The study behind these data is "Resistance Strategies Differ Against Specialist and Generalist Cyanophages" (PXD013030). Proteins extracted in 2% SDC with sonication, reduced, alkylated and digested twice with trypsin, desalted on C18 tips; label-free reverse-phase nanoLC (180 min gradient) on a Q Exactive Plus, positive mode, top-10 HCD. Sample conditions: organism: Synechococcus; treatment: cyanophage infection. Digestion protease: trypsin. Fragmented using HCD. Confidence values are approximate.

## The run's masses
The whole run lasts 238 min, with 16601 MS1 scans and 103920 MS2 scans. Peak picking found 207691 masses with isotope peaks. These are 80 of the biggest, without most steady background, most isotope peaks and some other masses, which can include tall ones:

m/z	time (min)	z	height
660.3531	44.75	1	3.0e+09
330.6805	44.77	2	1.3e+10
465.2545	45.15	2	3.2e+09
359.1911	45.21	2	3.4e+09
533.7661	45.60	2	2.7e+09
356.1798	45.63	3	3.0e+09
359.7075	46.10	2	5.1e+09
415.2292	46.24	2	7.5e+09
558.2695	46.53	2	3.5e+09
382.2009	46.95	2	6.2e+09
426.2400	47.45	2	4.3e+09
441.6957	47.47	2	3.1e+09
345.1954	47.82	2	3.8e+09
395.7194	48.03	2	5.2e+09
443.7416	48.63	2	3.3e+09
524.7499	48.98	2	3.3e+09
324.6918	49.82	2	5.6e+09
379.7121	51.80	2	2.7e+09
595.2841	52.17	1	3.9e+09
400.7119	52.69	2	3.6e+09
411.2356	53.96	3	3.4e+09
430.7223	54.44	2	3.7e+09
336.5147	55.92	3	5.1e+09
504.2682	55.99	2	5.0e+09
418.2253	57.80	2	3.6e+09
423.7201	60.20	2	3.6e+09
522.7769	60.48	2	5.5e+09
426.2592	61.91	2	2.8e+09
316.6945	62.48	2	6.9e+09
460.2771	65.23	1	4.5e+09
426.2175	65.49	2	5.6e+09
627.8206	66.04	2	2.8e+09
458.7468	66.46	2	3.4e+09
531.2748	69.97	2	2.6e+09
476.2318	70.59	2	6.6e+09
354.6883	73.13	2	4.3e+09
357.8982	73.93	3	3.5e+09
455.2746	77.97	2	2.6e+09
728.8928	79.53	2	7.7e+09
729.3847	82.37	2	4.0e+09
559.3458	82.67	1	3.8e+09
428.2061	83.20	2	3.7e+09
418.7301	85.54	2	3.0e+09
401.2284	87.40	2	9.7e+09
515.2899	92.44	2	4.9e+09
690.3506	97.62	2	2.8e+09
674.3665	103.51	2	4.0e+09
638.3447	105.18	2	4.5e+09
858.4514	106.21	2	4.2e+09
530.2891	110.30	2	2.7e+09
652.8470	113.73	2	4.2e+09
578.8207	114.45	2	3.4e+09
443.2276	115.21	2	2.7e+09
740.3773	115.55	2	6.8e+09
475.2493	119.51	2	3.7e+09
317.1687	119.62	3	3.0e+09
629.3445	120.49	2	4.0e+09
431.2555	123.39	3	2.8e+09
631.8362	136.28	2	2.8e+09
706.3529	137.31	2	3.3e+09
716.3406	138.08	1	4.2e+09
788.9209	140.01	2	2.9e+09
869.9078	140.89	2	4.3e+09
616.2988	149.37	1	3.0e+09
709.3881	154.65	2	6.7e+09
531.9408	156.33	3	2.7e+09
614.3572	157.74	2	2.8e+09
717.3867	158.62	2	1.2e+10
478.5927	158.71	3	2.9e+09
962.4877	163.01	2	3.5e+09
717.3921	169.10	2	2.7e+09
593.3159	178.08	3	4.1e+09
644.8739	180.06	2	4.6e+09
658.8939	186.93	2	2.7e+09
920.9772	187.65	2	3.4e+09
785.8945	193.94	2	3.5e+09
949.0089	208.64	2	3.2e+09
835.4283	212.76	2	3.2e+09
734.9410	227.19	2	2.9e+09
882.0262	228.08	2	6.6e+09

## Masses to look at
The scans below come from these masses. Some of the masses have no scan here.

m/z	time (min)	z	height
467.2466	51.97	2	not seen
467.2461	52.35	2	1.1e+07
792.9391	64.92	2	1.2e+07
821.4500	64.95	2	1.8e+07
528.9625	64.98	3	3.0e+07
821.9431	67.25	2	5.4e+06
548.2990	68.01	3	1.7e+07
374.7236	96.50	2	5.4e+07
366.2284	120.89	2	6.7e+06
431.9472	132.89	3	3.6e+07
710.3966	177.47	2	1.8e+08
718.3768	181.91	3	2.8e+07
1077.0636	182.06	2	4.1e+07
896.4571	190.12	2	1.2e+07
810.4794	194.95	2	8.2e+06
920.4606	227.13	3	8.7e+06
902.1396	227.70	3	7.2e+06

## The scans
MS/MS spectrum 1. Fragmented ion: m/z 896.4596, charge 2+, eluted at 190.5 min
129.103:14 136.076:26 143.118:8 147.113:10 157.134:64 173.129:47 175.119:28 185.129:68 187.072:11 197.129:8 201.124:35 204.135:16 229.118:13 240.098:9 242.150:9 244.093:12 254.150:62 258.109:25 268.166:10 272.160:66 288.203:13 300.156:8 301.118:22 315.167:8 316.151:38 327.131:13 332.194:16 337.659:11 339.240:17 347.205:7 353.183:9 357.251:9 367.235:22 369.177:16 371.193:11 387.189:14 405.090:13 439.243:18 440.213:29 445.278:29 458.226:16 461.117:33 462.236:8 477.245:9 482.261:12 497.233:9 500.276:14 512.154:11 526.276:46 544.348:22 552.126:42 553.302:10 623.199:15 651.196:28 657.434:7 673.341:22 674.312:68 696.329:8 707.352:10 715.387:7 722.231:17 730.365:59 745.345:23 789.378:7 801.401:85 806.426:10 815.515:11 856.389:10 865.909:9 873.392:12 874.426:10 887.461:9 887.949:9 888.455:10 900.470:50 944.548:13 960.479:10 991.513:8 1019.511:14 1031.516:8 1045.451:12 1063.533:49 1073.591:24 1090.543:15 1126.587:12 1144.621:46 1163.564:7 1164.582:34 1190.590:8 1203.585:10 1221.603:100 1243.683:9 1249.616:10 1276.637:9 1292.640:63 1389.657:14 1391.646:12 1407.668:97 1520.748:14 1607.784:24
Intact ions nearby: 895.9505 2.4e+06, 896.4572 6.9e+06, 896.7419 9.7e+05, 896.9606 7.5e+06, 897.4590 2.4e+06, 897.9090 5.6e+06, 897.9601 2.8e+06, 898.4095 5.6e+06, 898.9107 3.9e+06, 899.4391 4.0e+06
Candidate: unassigned

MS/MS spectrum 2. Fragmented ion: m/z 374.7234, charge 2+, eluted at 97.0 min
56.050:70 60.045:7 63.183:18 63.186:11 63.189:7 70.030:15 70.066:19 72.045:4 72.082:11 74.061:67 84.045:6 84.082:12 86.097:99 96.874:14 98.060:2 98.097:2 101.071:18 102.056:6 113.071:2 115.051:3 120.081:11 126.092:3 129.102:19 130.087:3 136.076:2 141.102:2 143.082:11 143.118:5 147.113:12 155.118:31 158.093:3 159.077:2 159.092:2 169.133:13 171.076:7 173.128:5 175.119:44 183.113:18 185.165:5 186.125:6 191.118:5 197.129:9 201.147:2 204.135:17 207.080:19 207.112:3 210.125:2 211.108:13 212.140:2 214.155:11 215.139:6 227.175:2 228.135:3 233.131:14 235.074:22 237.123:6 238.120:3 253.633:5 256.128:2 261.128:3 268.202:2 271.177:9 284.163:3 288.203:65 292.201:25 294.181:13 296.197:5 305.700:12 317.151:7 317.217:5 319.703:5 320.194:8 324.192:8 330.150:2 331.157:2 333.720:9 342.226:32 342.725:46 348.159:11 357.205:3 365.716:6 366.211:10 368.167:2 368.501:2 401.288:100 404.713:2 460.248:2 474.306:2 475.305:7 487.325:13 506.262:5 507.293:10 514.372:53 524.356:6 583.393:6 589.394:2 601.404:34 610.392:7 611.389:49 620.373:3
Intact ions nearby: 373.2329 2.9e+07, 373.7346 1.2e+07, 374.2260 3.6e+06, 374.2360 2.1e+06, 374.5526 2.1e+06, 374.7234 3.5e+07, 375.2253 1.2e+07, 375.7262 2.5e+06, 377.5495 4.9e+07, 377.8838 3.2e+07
Candidate: M[Oxidation]LGLIGK at M+1 (25%) / other (75%)
Assignments:
immonium K-NH3 84.082
immonium L/I 86.097
y1-H2O 129.102
y1-NH3 130.087
y1 147.113
y2-H2O 186.125
b2-CH4SO 197.129
y2 204.135
a2 233.131
b2 261.128
y3 317.217
prec-CH4SO++ 342.226
prec-CH4SO++ isotope 342.725
prec-NH3++ 365.716
y5 487.325

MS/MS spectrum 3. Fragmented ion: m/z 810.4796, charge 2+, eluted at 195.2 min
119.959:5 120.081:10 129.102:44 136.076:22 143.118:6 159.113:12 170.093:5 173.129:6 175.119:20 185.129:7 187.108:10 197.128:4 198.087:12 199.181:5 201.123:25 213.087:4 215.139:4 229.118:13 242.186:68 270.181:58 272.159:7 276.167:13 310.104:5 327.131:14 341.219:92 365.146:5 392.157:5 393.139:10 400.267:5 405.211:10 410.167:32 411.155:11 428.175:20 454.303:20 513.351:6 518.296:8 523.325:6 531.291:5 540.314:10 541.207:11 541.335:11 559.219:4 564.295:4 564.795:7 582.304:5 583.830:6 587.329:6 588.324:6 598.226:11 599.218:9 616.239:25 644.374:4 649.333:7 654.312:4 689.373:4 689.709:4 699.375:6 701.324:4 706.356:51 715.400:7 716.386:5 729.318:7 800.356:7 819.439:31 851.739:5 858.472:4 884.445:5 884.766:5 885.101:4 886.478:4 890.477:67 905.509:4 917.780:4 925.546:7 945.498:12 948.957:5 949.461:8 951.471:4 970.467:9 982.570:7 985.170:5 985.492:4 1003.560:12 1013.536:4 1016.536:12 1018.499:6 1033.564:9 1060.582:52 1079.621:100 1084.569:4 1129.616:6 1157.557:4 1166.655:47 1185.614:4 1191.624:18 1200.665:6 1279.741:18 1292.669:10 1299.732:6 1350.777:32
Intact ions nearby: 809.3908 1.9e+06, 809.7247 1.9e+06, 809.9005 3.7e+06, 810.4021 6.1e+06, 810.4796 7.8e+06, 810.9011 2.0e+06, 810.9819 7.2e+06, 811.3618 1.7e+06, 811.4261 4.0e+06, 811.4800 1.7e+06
Candidate: [Carbamidomethyl]-VLALSPGPLALQLDR (60%) / other (40%)
Assignments:
a1 129.102
int LS-CO 173.129
y1 175.119
int LA 185.129
int LS 201.123
int LD 229.118
a2 242.186
b2 270.181
int ALS 272.159
b3 341.219
b4 454.303
b5-H2O 523.325
y4 531.291
y10++ 540.314
b5 541.335
y11++ 583.830
y5 644.374
y8 925.546
y9 982.570
y10 1079.621
y11 1166.655
y12 1279.741
y13 1350.777

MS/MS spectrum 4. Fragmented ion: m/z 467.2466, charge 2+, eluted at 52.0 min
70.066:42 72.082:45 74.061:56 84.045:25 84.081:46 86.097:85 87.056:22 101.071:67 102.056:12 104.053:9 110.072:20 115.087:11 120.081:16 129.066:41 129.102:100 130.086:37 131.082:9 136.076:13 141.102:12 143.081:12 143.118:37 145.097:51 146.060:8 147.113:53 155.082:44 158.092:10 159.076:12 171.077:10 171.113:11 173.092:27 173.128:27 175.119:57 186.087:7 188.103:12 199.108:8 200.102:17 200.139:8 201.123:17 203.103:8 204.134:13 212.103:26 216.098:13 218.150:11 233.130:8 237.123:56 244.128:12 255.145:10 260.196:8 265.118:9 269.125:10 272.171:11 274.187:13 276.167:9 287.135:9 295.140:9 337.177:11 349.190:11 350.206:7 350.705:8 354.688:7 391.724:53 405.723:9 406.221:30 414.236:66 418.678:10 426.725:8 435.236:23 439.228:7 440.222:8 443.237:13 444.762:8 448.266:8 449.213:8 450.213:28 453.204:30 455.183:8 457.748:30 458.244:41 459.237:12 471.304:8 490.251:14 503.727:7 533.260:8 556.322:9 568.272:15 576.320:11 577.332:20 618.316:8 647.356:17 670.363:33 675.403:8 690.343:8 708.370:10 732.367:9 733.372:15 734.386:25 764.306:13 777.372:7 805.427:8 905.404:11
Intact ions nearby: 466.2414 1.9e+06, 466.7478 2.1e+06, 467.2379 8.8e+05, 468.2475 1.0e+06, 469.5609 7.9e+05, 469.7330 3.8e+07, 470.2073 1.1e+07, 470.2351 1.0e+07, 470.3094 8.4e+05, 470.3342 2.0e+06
Candidate: AGASAQVMAK (99%)
Assignments:
immonium V 72.082
immonium Q-NH3 84.045
immonium K-NH3 84.081
a2 101.071
immonium M 104.053
b2 129.066
y1-H2O 129.102
y1-NH3 130.086
y1 147.113
b3 200.102
y2-H2O 200.139
y2-NH3 201.123
int GAS 216.098
y2 218.150
b4-H2O 269.125
b4 287.135
y3 349.190
prec-H2O++ 458.244
b7-NH3 568.272
y5 576.320
y6 647.356
y7 734.386
y8 805.427

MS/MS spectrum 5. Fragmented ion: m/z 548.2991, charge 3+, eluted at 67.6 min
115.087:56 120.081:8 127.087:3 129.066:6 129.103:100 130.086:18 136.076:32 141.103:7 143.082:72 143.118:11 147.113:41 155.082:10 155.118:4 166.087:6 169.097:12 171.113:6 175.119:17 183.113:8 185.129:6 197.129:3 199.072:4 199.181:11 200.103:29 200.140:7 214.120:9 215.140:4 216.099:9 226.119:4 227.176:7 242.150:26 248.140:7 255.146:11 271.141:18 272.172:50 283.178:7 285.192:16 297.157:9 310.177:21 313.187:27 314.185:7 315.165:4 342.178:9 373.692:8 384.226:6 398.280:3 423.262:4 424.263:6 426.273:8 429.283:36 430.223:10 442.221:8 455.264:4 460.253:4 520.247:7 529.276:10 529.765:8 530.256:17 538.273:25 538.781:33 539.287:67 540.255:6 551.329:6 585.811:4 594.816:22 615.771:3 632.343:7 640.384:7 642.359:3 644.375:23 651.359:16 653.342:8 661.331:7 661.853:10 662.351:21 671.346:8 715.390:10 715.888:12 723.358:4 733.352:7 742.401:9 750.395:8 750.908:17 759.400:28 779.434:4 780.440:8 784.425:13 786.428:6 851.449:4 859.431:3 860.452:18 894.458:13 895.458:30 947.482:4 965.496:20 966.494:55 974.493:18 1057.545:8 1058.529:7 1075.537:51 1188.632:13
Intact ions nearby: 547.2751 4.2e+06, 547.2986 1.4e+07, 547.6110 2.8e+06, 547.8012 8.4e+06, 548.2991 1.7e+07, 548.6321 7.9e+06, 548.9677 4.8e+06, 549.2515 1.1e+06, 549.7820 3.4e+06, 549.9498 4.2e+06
Candidate: AAAGALITNTNSQPK[Carboxymethyl]K (70%) / other (30%)
Assignments:
a2 115.087
y1-H2O 129.103
y1-NH3 130.086
b2 143.082
y1 147.113
int AAG 200.103
b3 214.120
int GAL 242.150
b4 271.141
int AGAL 313.187
a5 314.185
b5 342.178
b6 455.264
y9-H2O++ 529.276
y9-NH3++ 529.765
y9++ 538.273
y10-H2O++ 585.811
y10++ 594.816
y11-H2O++ 642.359
y11++ 651.359
y13++ 715.390
y13++ isotope 715.888
y14-NH3++ 742.401
y14++ 750.908
y6 759.400
y15++ 786.428
y7 860.452
y8 974.493
y9 1075.537
y10 1188.632

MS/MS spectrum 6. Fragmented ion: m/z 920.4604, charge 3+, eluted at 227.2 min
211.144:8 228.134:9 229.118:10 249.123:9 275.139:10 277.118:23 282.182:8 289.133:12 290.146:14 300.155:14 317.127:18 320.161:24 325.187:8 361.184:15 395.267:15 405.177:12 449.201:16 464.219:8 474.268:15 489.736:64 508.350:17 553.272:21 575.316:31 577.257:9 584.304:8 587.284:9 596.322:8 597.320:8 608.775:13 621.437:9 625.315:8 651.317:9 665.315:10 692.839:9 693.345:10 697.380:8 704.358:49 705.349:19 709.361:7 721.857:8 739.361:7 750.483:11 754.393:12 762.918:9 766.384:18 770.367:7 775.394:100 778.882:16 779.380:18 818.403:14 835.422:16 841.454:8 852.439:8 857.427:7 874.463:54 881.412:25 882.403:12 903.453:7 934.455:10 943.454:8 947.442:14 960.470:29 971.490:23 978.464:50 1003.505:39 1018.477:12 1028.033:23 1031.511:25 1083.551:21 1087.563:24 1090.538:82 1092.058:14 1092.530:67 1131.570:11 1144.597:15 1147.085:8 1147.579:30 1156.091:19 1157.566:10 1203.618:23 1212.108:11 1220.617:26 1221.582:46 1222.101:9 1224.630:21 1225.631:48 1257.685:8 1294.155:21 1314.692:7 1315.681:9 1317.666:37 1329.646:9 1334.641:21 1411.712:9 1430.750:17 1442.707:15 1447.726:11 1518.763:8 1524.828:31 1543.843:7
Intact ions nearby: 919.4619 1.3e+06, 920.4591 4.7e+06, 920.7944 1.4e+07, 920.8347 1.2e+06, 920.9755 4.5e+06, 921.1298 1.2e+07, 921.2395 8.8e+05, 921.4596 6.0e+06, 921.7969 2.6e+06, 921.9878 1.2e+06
Candidate: TAFEQQLC[Carbamidomethyl]THLLNLSEVAETLADR (99%)
Assignments:
int LN 228.134
int EV 229.118
int FE-CO 249.123
int FE 277.118
y2 290.146
int EVA 300.155
b3 320.161
y3 361.184
int FEQ 405.177
b4 449.201
y4 474.268
y5 575.316
b5 577.257
b10++ 608.775
b11++ 665.315
y6 704.358
b12++ 721.857
b13-NH3++ 770.367
y7 775.394
b13++ 778.882
b13++ isotope 779.380
b7 818.403
b14++ 835.422
y8-NH3 857.427
y8 874.463
b16-H2O++ 934.455
b16++ 943.454
y17++ 971.490
y9 1003.505
y18++ 1028.033
y19-NH3++ 1083.551
y10 1090.538
y19++ 1092.058
y20-H2O++ 1147.085
y20-NH3++ 1147.579
y20++ 1156.091
y11 1203.618
y21-NH3++ 1212.108
y21++ 1220.617
y22++ 1294.155
y12 1317.666
y13 1430.750
b12 1442.707
y14 1543.843

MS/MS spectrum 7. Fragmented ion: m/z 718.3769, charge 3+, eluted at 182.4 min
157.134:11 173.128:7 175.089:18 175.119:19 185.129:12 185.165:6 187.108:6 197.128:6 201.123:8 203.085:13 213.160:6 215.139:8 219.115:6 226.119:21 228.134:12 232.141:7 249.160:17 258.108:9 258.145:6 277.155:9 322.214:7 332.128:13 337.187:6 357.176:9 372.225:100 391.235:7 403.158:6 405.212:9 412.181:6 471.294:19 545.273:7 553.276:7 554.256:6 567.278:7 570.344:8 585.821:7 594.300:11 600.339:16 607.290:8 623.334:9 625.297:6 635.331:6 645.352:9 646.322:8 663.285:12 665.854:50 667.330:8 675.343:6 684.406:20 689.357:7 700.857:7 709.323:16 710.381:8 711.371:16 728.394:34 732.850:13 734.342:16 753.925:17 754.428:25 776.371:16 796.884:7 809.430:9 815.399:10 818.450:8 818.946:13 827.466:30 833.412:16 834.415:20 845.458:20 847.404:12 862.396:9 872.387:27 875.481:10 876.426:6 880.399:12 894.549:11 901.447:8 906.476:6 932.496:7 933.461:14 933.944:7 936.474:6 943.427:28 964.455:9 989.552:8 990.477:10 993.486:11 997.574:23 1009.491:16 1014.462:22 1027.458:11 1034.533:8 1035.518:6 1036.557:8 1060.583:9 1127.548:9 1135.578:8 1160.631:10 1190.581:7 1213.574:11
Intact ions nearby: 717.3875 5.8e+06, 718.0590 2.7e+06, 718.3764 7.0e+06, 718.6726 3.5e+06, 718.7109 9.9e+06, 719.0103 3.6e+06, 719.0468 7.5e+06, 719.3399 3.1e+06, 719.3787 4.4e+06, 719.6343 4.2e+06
Candidate: IYQASTSELYGLVQEVPQK (99%)
Assignments:
a2 249.160
y2-NH3 258.145
b2 277.155
int VQE 357.176
y3 372.225
b3 405.212
y4 471.294
b5-H2O 545.273
y5 600.339
b6-H2O 646.322
y6-H2O 710.381
y6-NH3 711.371
y6 728.394
b7-NH3 734.342
y7 827.466
b8-H2O 862.396
b8 880.399
b9 993.486
y9 997.574
y10 1160.631
b11 1213.574

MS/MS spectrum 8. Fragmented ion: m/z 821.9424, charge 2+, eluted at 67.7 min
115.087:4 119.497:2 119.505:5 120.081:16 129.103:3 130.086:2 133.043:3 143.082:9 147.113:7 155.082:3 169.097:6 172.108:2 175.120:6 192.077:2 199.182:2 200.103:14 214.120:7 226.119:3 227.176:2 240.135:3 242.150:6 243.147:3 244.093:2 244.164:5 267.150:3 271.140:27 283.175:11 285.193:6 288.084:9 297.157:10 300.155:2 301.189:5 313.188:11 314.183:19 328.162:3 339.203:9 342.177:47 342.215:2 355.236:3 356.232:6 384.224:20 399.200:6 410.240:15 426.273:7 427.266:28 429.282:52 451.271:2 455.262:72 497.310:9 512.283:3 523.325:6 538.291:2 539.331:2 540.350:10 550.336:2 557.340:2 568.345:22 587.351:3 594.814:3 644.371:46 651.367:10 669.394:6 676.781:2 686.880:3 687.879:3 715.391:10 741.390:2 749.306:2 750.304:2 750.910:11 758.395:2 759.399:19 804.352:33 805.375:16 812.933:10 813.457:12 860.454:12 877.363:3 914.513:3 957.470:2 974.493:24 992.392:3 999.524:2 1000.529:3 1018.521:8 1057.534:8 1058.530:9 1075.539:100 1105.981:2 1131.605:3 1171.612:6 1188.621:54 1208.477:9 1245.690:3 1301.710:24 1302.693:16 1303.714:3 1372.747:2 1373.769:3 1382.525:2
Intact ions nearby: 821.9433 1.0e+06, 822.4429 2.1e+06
Candidate: AAAGALITNTNSQPK[Carboxymethyl]K (30%) / other (70%)
Assignments:
a2 115.087
y1-H2O 129.103
y1-NH3 130.086
b2 143.082
y1 147.113
int LI-CO 199.182
int AAG 200.103
b3 214.120
int QP 226.119
int LI 227.176
int GAL 242.150
a4 243.147
b4 271.140
int AGAL 313.188
a5 314.183
b5 342.177
int GALI 355.236
a6 427.266
b6 455.262
a7 540.350
b7-H2O 550.336
b7 568.345
y10++ 594.814
y11++ 651.367
b8 669.394
y12++ 686.880
y13++ 715.391
y6-H2O 741.390
y14++ 750.910
y6 759.399
prec-H2O++ 812.933
y7 860.454
y8-NH3 957.470
y8 974.493
y9-H2O 1057.534
y9-H2O isotope 1058.530
y9 1075.539
y10-NH3 1171.612
y10 1188.621
y11 1301.710
y12 1372.747

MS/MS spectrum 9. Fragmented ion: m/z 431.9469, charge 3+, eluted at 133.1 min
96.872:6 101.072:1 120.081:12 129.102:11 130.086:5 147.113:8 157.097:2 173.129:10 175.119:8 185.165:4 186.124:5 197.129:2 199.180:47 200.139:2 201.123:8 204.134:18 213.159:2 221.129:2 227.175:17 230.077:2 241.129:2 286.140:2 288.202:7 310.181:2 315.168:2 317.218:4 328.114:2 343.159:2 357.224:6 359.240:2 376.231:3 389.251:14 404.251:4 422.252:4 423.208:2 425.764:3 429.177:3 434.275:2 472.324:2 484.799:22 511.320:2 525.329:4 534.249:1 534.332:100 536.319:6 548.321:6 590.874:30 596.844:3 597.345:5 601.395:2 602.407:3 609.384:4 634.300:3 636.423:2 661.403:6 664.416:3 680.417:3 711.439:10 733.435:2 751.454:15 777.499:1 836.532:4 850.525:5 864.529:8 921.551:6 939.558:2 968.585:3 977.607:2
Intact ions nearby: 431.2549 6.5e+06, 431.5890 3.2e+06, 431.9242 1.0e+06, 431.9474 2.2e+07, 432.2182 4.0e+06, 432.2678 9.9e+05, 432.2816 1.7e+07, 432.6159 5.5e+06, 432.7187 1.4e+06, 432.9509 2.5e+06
Candidate: LLVTRPPISLGK (99%)
Assignments:
y1-H2O 129.102
y1-NH3 130.086
y1 147.113
int VT-CO 173.129
int LV-CO 185.165
y2-H2O 186.124
a2 199.180
int VT 201.123
y2 204.134
int LV 213.159
b2 227.175
y3 317.218
int VTR 357.224
b7++ 389.251
y4 404.251
y8-NH3++ 425.764
y8++ 434.275
y9++ 484.799
y10-H2O++ 525.329
y10++ 534.332
y11++ 590.874
y7 711.439
b7 777.499
y9 968.585
b9 977.607

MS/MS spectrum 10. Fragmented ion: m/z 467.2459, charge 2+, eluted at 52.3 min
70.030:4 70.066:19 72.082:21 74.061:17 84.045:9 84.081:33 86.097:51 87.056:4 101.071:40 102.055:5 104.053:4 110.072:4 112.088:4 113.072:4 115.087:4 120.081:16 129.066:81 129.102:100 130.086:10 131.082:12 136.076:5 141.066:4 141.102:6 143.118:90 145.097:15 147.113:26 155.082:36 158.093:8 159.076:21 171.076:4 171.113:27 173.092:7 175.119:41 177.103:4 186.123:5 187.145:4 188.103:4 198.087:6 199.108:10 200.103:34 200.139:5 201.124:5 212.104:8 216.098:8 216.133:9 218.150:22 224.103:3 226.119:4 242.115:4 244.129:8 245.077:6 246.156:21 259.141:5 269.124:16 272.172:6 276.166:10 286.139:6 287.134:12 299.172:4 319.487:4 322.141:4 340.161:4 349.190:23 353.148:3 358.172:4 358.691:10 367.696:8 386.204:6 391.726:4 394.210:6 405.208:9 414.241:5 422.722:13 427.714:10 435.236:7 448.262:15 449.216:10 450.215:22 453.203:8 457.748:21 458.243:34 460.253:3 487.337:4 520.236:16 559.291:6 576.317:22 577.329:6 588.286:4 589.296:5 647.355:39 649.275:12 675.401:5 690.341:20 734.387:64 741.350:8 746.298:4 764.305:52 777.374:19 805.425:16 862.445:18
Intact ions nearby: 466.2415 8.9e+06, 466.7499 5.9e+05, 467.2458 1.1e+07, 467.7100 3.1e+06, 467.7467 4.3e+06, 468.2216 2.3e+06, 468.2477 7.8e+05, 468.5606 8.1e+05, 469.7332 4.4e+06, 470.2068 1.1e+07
The same precursor as scan 4 and at about the same time. Shared peaks include scan 4's b4, y1, y2, y3, y5, y6, y7 and y8.
Candidate: AGASAQVMAK (99%)
Assignments:
immonium V 72.082
immonium Q-NH3 84.045
immonium K-NH3 84.081
a2 101.071
immonium M 104.053
b2 129.066
y1-H2O 129.102
y1-NH3 130.086
y1 147.113
int GAS-H2O 198.087
b3 200.103
y2-H2O 200.139
y2-NH3 201.124
int GAS 216.098
y2 218.150
a4 259.141
b4-H2O 269.124
b4 287.134
int AQV 299.172
b5-H2O 340.161
y3 349.190
b5 358.172
y7-H2O++ 358.691
y7++ 367.696
int SAQV 386.204
y8-H2O++ 394.210
y9-H2O++ 422.722
y4 448.262
prec-H2O++ 458.243
y5-NH3 559.291
y5 576.317
y6 647.355
y7 734.387
y8 805.425
y9 862.445

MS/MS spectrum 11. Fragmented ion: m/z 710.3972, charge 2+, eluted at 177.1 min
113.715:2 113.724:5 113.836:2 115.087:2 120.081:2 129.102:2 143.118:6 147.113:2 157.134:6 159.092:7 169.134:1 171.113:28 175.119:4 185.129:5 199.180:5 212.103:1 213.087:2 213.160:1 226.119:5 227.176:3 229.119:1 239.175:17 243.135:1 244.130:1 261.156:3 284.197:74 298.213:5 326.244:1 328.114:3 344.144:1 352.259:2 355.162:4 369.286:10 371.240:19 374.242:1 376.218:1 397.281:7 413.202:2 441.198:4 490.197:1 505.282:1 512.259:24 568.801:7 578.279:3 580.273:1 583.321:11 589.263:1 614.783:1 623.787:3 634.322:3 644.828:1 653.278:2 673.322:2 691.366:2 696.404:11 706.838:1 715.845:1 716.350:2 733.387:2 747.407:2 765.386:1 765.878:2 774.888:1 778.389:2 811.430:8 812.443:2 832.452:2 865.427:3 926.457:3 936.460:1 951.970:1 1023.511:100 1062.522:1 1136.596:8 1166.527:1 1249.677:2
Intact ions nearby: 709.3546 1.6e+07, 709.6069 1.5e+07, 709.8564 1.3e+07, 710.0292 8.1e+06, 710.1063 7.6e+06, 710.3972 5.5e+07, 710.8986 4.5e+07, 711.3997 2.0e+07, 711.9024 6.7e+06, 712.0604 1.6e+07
Candidate: VALLPDDLPDPVR (99%)
Assignments:
a2 143.118
int AL-CO 157.134
b2 171.113
y1 175.119
int AL 185.129
int LL-CO 199.180
int PD 213.087
int LL 227.176
int DL 229.119
b3 284.197
int ALL 298.213
int PDD 328.114
int DDL 344.144
a4 369.286
y3 371.240
b4 397.281
int LPDD 441.198
y9++ 512.259
y10++ 568.801
y5 583.321
int PDDLPD 653.278
y6 696.404
y7 811.430
y8 926.457
y9 1023.511
y10 1136.596
y11 1249.677

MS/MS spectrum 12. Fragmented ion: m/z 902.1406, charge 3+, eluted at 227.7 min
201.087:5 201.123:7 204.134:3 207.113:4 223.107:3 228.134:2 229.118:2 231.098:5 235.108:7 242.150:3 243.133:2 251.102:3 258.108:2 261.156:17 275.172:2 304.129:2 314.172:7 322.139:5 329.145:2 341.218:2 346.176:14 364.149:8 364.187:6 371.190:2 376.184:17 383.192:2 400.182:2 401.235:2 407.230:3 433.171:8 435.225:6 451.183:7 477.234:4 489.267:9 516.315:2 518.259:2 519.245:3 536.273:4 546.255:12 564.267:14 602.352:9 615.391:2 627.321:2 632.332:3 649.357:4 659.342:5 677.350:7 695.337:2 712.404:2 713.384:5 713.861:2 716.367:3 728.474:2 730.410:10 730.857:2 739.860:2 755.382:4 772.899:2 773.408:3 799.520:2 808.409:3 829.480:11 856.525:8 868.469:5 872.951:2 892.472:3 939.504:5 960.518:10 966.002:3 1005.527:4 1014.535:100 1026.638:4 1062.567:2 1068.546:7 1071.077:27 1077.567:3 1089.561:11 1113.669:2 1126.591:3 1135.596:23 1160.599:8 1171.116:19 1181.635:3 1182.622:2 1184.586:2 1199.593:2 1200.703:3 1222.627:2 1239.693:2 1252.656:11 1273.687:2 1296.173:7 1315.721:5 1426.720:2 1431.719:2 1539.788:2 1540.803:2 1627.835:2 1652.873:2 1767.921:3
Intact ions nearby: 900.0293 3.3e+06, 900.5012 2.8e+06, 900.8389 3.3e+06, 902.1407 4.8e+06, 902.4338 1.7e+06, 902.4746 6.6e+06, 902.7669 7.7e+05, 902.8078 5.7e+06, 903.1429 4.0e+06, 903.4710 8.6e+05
Candidate: LSYAELPFRPEQLAEMVQLIDGGK (99%)
Assignments:
int AE 201.087
b2 201.123
y2 204.134
int YA-CO 207.113
int SY-CO 223.107
int VQ 228.134
int ID 229.118
int YA 235.108
int QL 242.150
int EL 243.133
int SY 251.102
int EQ 258.108
y3 261.156
int SYA-H2O 304.129
int AEL 314.172
int SYA 322.139
int VQL 341.218
b3-H2O 346.176
int YAE 364.149
b3 364.187
int EQL 371.190
y4 376.184
a4 407.230
b4 435.225
int SYAE 451.183
int YAEL 477.234
y5 489.267
a5 536.273
b5-H2O 546.255
b5 564.267
y6 602.352
int PFRPE 627.321
a6 649.357
b6-H2O 659.342
b6 677.350
y7-H2O 712.404
y7-NH3 713.384
b12++ 716.367
y7 730.410
int PFRPEQ 755.382
y8 829.480
b15++ 872.951
y16++ 892.472
y9 960.518
y17++ 966.002
y18-H2O++ 1005.527
y18++ 1014.535
y19-NH3++ 1062.567
y19++ 1071.077
b9 1077.567
y10 1089.561
y20-H2O++ 1126.591
y20++ 1135.596
y11 1160.599
y21++ 1171.116
b21++ 1222.627
y22++ 1252.656
y12 1273.687
y23++ 1296.173
b12 1431.719
y15 1627.835

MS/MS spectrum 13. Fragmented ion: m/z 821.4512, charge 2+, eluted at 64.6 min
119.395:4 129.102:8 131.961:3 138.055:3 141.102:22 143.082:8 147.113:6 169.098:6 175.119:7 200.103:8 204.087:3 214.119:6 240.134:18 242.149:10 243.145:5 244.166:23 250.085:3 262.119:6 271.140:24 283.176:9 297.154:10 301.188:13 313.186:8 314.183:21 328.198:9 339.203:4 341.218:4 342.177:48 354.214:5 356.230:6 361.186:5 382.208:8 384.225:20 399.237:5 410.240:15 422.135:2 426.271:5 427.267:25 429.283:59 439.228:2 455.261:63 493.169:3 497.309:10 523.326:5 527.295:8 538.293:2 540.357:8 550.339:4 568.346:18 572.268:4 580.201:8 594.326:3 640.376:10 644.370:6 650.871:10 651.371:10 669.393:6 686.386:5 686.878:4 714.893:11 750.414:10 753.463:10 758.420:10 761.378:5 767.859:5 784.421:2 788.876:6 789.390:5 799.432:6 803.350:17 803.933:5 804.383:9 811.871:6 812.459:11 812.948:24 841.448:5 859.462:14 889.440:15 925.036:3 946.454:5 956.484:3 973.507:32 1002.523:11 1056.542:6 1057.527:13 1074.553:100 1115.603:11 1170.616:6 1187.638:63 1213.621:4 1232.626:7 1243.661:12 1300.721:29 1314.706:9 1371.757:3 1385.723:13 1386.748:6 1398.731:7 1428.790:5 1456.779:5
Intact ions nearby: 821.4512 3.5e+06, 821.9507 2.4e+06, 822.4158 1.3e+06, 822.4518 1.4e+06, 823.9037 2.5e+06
Candidate: AAAGALITNTNSQPK[Carbamidomethyl]K (75%) / other (25%)
Assignments:
y1-H2O 129.102
b2 143.082
y1 147.113
int AAG 200.103
b3 214.119
int GAL 242.149
a4 243.145
b4 271.140
int PK[Carbamidomethyl] 283.176
int AGAL 313.186
a5 314.183
b5 342.177
a6 427.267
y3 429.283
b6 455.261
b7-H2O 550.339
b7 568.346
y10++ 594.326
y5 644.370
y11++ 650.871
y11++ isotope 651.371
b8 669.393
y12++ 686.386
y13++ 714.893
y14++ 750.414
y6 758.420
y7-H2O 841.448
y7 859.462
y8-NH3 956.484
y8 973.507
y9-H2O 1056.542
y9-NH3 1057.527
y9 1074.553
y10-NH3 1170.616
y10 1187.638
b13 1213.621
y11 1300.721
y12 1371.757
y13 1428.790

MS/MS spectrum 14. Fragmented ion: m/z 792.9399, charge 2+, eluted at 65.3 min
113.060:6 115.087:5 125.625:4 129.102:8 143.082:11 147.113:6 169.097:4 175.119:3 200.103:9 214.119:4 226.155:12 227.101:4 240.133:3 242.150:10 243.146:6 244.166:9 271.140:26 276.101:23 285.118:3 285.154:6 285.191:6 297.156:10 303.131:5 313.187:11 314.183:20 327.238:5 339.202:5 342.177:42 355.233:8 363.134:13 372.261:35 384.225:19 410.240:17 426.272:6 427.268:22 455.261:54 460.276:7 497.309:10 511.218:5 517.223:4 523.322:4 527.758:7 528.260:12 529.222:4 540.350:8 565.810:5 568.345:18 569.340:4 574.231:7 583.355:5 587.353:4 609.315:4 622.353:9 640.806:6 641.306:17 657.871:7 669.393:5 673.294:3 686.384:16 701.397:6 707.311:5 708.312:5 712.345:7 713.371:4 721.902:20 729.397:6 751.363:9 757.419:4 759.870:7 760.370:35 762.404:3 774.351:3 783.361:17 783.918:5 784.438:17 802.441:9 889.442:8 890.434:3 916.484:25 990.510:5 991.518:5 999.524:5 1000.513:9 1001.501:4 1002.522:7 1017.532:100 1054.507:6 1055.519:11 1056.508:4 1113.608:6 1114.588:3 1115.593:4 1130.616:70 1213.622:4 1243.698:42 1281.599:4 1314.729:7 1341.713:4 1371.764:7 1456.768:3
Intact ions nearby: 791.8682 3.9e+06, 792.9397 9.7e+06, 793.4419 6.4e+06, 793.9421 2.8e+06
Candidate: AAAGALITNTNSQPKK (90%) / AAAGALITNTNSQKPK (5%)
Two adjacent residues could be the other way round.
Assignments for the leading candidate:
a2 115.087
y1-H2O 129.102
b2 143.082
y1 147.113
int AAG 200.103
b3 214.119
int PK 226.155
int GAL 242.150
a4 243.146
b4 271.140
int TNS-H2O 285.118
int TNS 303.131
int AGAL 313.187
a5 314.183
b5 342.177
y3-NH3 355.233
y3 372.261
a6 427.268
b6 455.261
a7 540.350
y10++ 565.810
b7 568.345
y5-H2O 569.340
y5 587.353
y11++ 622.353
y12++ 657.871
b8 669.393
y13++ 686.384
y6 701.397
y14++ 721.902
y15++ 757.419
y7 802.441
y8 916.484
y9-H2O 999.524
y9-NH3 1000.513
y9 1017.532
y10 1130.616
b13 1213.622
y11 1243.698
y12 1314.729
y13 1371.764

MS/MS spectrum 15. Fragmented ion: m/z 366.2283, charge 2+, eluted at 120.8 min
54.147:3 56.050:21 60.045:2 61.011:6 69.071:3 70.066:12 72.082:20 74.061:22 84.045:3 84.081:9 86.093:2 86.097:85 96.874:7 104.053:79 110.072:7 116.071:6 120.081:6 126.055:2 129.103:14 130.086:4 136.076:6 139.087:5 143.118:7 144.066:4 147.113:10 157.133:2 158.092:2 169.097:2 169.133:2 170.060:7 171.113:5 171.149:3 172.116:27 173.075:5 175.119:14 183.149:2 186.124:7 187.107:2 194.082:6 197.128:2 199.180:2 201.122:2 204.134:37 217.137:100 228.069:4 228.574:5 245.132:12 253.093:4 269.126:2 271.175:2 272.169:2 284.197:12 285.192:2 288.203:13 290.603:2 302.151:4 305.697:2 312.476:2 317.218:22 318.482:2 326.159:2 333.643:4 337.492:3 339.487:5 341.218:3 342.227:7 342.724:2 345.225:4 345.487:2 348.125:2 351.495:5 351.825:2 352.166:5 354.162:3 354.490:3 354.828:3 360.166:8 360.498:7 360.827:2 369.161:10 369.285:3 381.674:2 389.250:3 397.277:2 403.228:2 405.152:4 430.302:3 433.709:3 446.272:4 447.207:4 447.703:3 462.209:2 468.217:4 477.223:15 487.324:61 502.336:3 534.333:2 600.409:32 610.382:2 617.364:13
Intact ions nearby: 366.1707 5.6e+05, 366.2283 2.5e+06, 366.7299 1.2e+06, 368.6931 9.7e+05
Candidate: MLGLIGK (99%)
Assignments:
immonium K-NH3 84.081
immonium L/I 86.097
immonium M 104.053
y1-H2O 129.103
y1-NH3 130.086
int LG-CO 143.118
y1 147.113
int LG 171.113
y2-H2O 186.124
y2-NH3 187.107
y2 204.134
a2 217.137
b2 245.132
int LGL 284.197
b3 302.151
y3 317.218
int GLIG 341.218
y4 430.302
y5 487.324
y6 600.409

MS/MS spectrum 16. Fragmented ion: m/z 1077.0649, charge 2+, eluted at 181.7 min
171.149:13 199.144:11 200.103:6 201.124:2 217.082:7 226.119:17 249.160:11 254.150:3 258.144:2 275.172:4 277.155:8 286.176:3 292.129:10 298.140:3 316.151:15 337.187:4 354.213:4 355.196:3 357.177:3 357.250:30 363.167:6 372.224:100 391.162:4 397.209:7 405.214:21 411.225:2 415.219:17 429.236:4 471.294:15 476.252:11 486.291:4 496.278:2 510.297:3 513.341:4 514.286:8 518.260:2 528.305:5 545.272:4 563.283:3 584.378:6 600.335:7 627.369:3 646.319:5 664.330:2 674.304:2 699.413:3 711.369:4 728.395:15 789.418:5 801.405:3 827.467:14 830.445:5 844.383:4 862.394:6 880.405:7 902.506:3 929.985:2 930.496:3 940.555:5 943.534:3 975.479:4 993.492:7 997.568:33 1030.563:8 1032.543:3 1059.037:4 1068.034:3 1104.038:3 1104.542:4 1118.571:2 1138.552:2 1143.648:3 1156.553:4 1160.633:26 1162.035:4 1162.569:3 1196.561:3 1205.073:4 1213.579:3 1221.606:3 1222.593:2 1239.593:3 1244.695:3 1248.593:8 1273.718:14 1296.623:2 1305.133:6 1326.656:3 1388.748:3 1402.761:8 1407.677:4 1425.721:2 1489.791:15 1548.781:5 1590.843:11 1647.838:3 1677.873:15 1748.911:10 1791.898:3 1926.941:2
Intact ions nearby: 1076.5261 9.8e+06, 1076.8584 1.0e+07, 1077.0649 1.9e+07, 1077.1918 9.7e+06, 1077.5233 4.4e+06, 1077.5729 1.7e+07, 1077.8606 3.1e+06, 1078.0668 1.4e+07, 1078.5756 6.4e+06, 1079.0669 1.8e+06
The same neutral mass as scan 7, in a different charge state. The peaks in common include scan 7's b11, y3, y4, y5, y6, y7, y9 and y10.
Candidate: IYQASTSELYGLVQEVPQK (99%)
Assignments:
int QA 200.103
int SE 217.082
int PQ 226.119
a2 249.160
y2-NH3 258.144
y2 275.172
b2 277.155
int YQ 292.129
y3-H2O 354.213
y3-NH3 355.196
int VQE 357.177
int YQA 363.167
y3 372.224
b3 405.214
y4 471.294
b4 476.252
b5-H2O 545.272
b5 563.283
y5 600.335
b6-H2O 646.319
b6 664.330
y6-NH3 711.369
y6 728.395
y7 827.467
b8-H2O 862.394
b8 880.405
y17-H2O++ 929.985
y8 940.555
b9-H2O 975.479
b9 993.492
y9 997.568
b10-H2O 1138.552
b10 1156.553
y10 1160.633
b11 1213.579
y11 1273.718
b12 1326.656
y12 1402.761
b13 1425.721
y13 1489.791
y14 1590.843
y15 1677.873
y16 1748.911

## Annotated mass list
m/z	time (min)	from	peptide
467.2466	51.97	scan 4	AGASAQVMAK
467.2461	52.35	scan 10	AGASAQVMAK
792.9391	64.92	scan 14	AAAGALITNTNSQPKK
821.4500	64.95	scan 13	AAAGALITNTNSQPK[Carbamidomethyl]K (uncertain)
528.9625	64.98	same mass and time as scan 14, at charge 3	AAAGALITNTNSQPKK
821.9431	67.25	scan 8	AAAGALITNTNSQPK[Carboxymethyl]K (only a guess)
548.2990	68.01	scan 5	AAAGALITNTNSQPK[Carboxymethyl]K (uncertain)
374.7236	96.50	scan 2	M[Oxidation]LGLIGK at M+1 (only a guess)
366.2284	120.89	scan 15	MLGLIGK
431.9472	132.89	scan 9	LLVTRPPISLGK
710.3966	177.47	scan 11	VALLPDDLPDPVR
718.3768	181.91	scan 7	IYQASTSELYGLVQEVPQK
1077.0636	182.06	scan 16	IYQASTSELYGLVQEVPQK
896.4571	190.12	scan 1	unknown
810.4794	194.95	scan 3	[Carbamidomethyl]-VLALSPGPLALQLDR (uncertain)
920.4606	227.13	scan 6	TAFEQQLC[Carbamidomethyl]THLLNLSEVAETLADR
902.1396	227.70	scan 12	LSYAELPFRPEQLAEMVQLIDGGK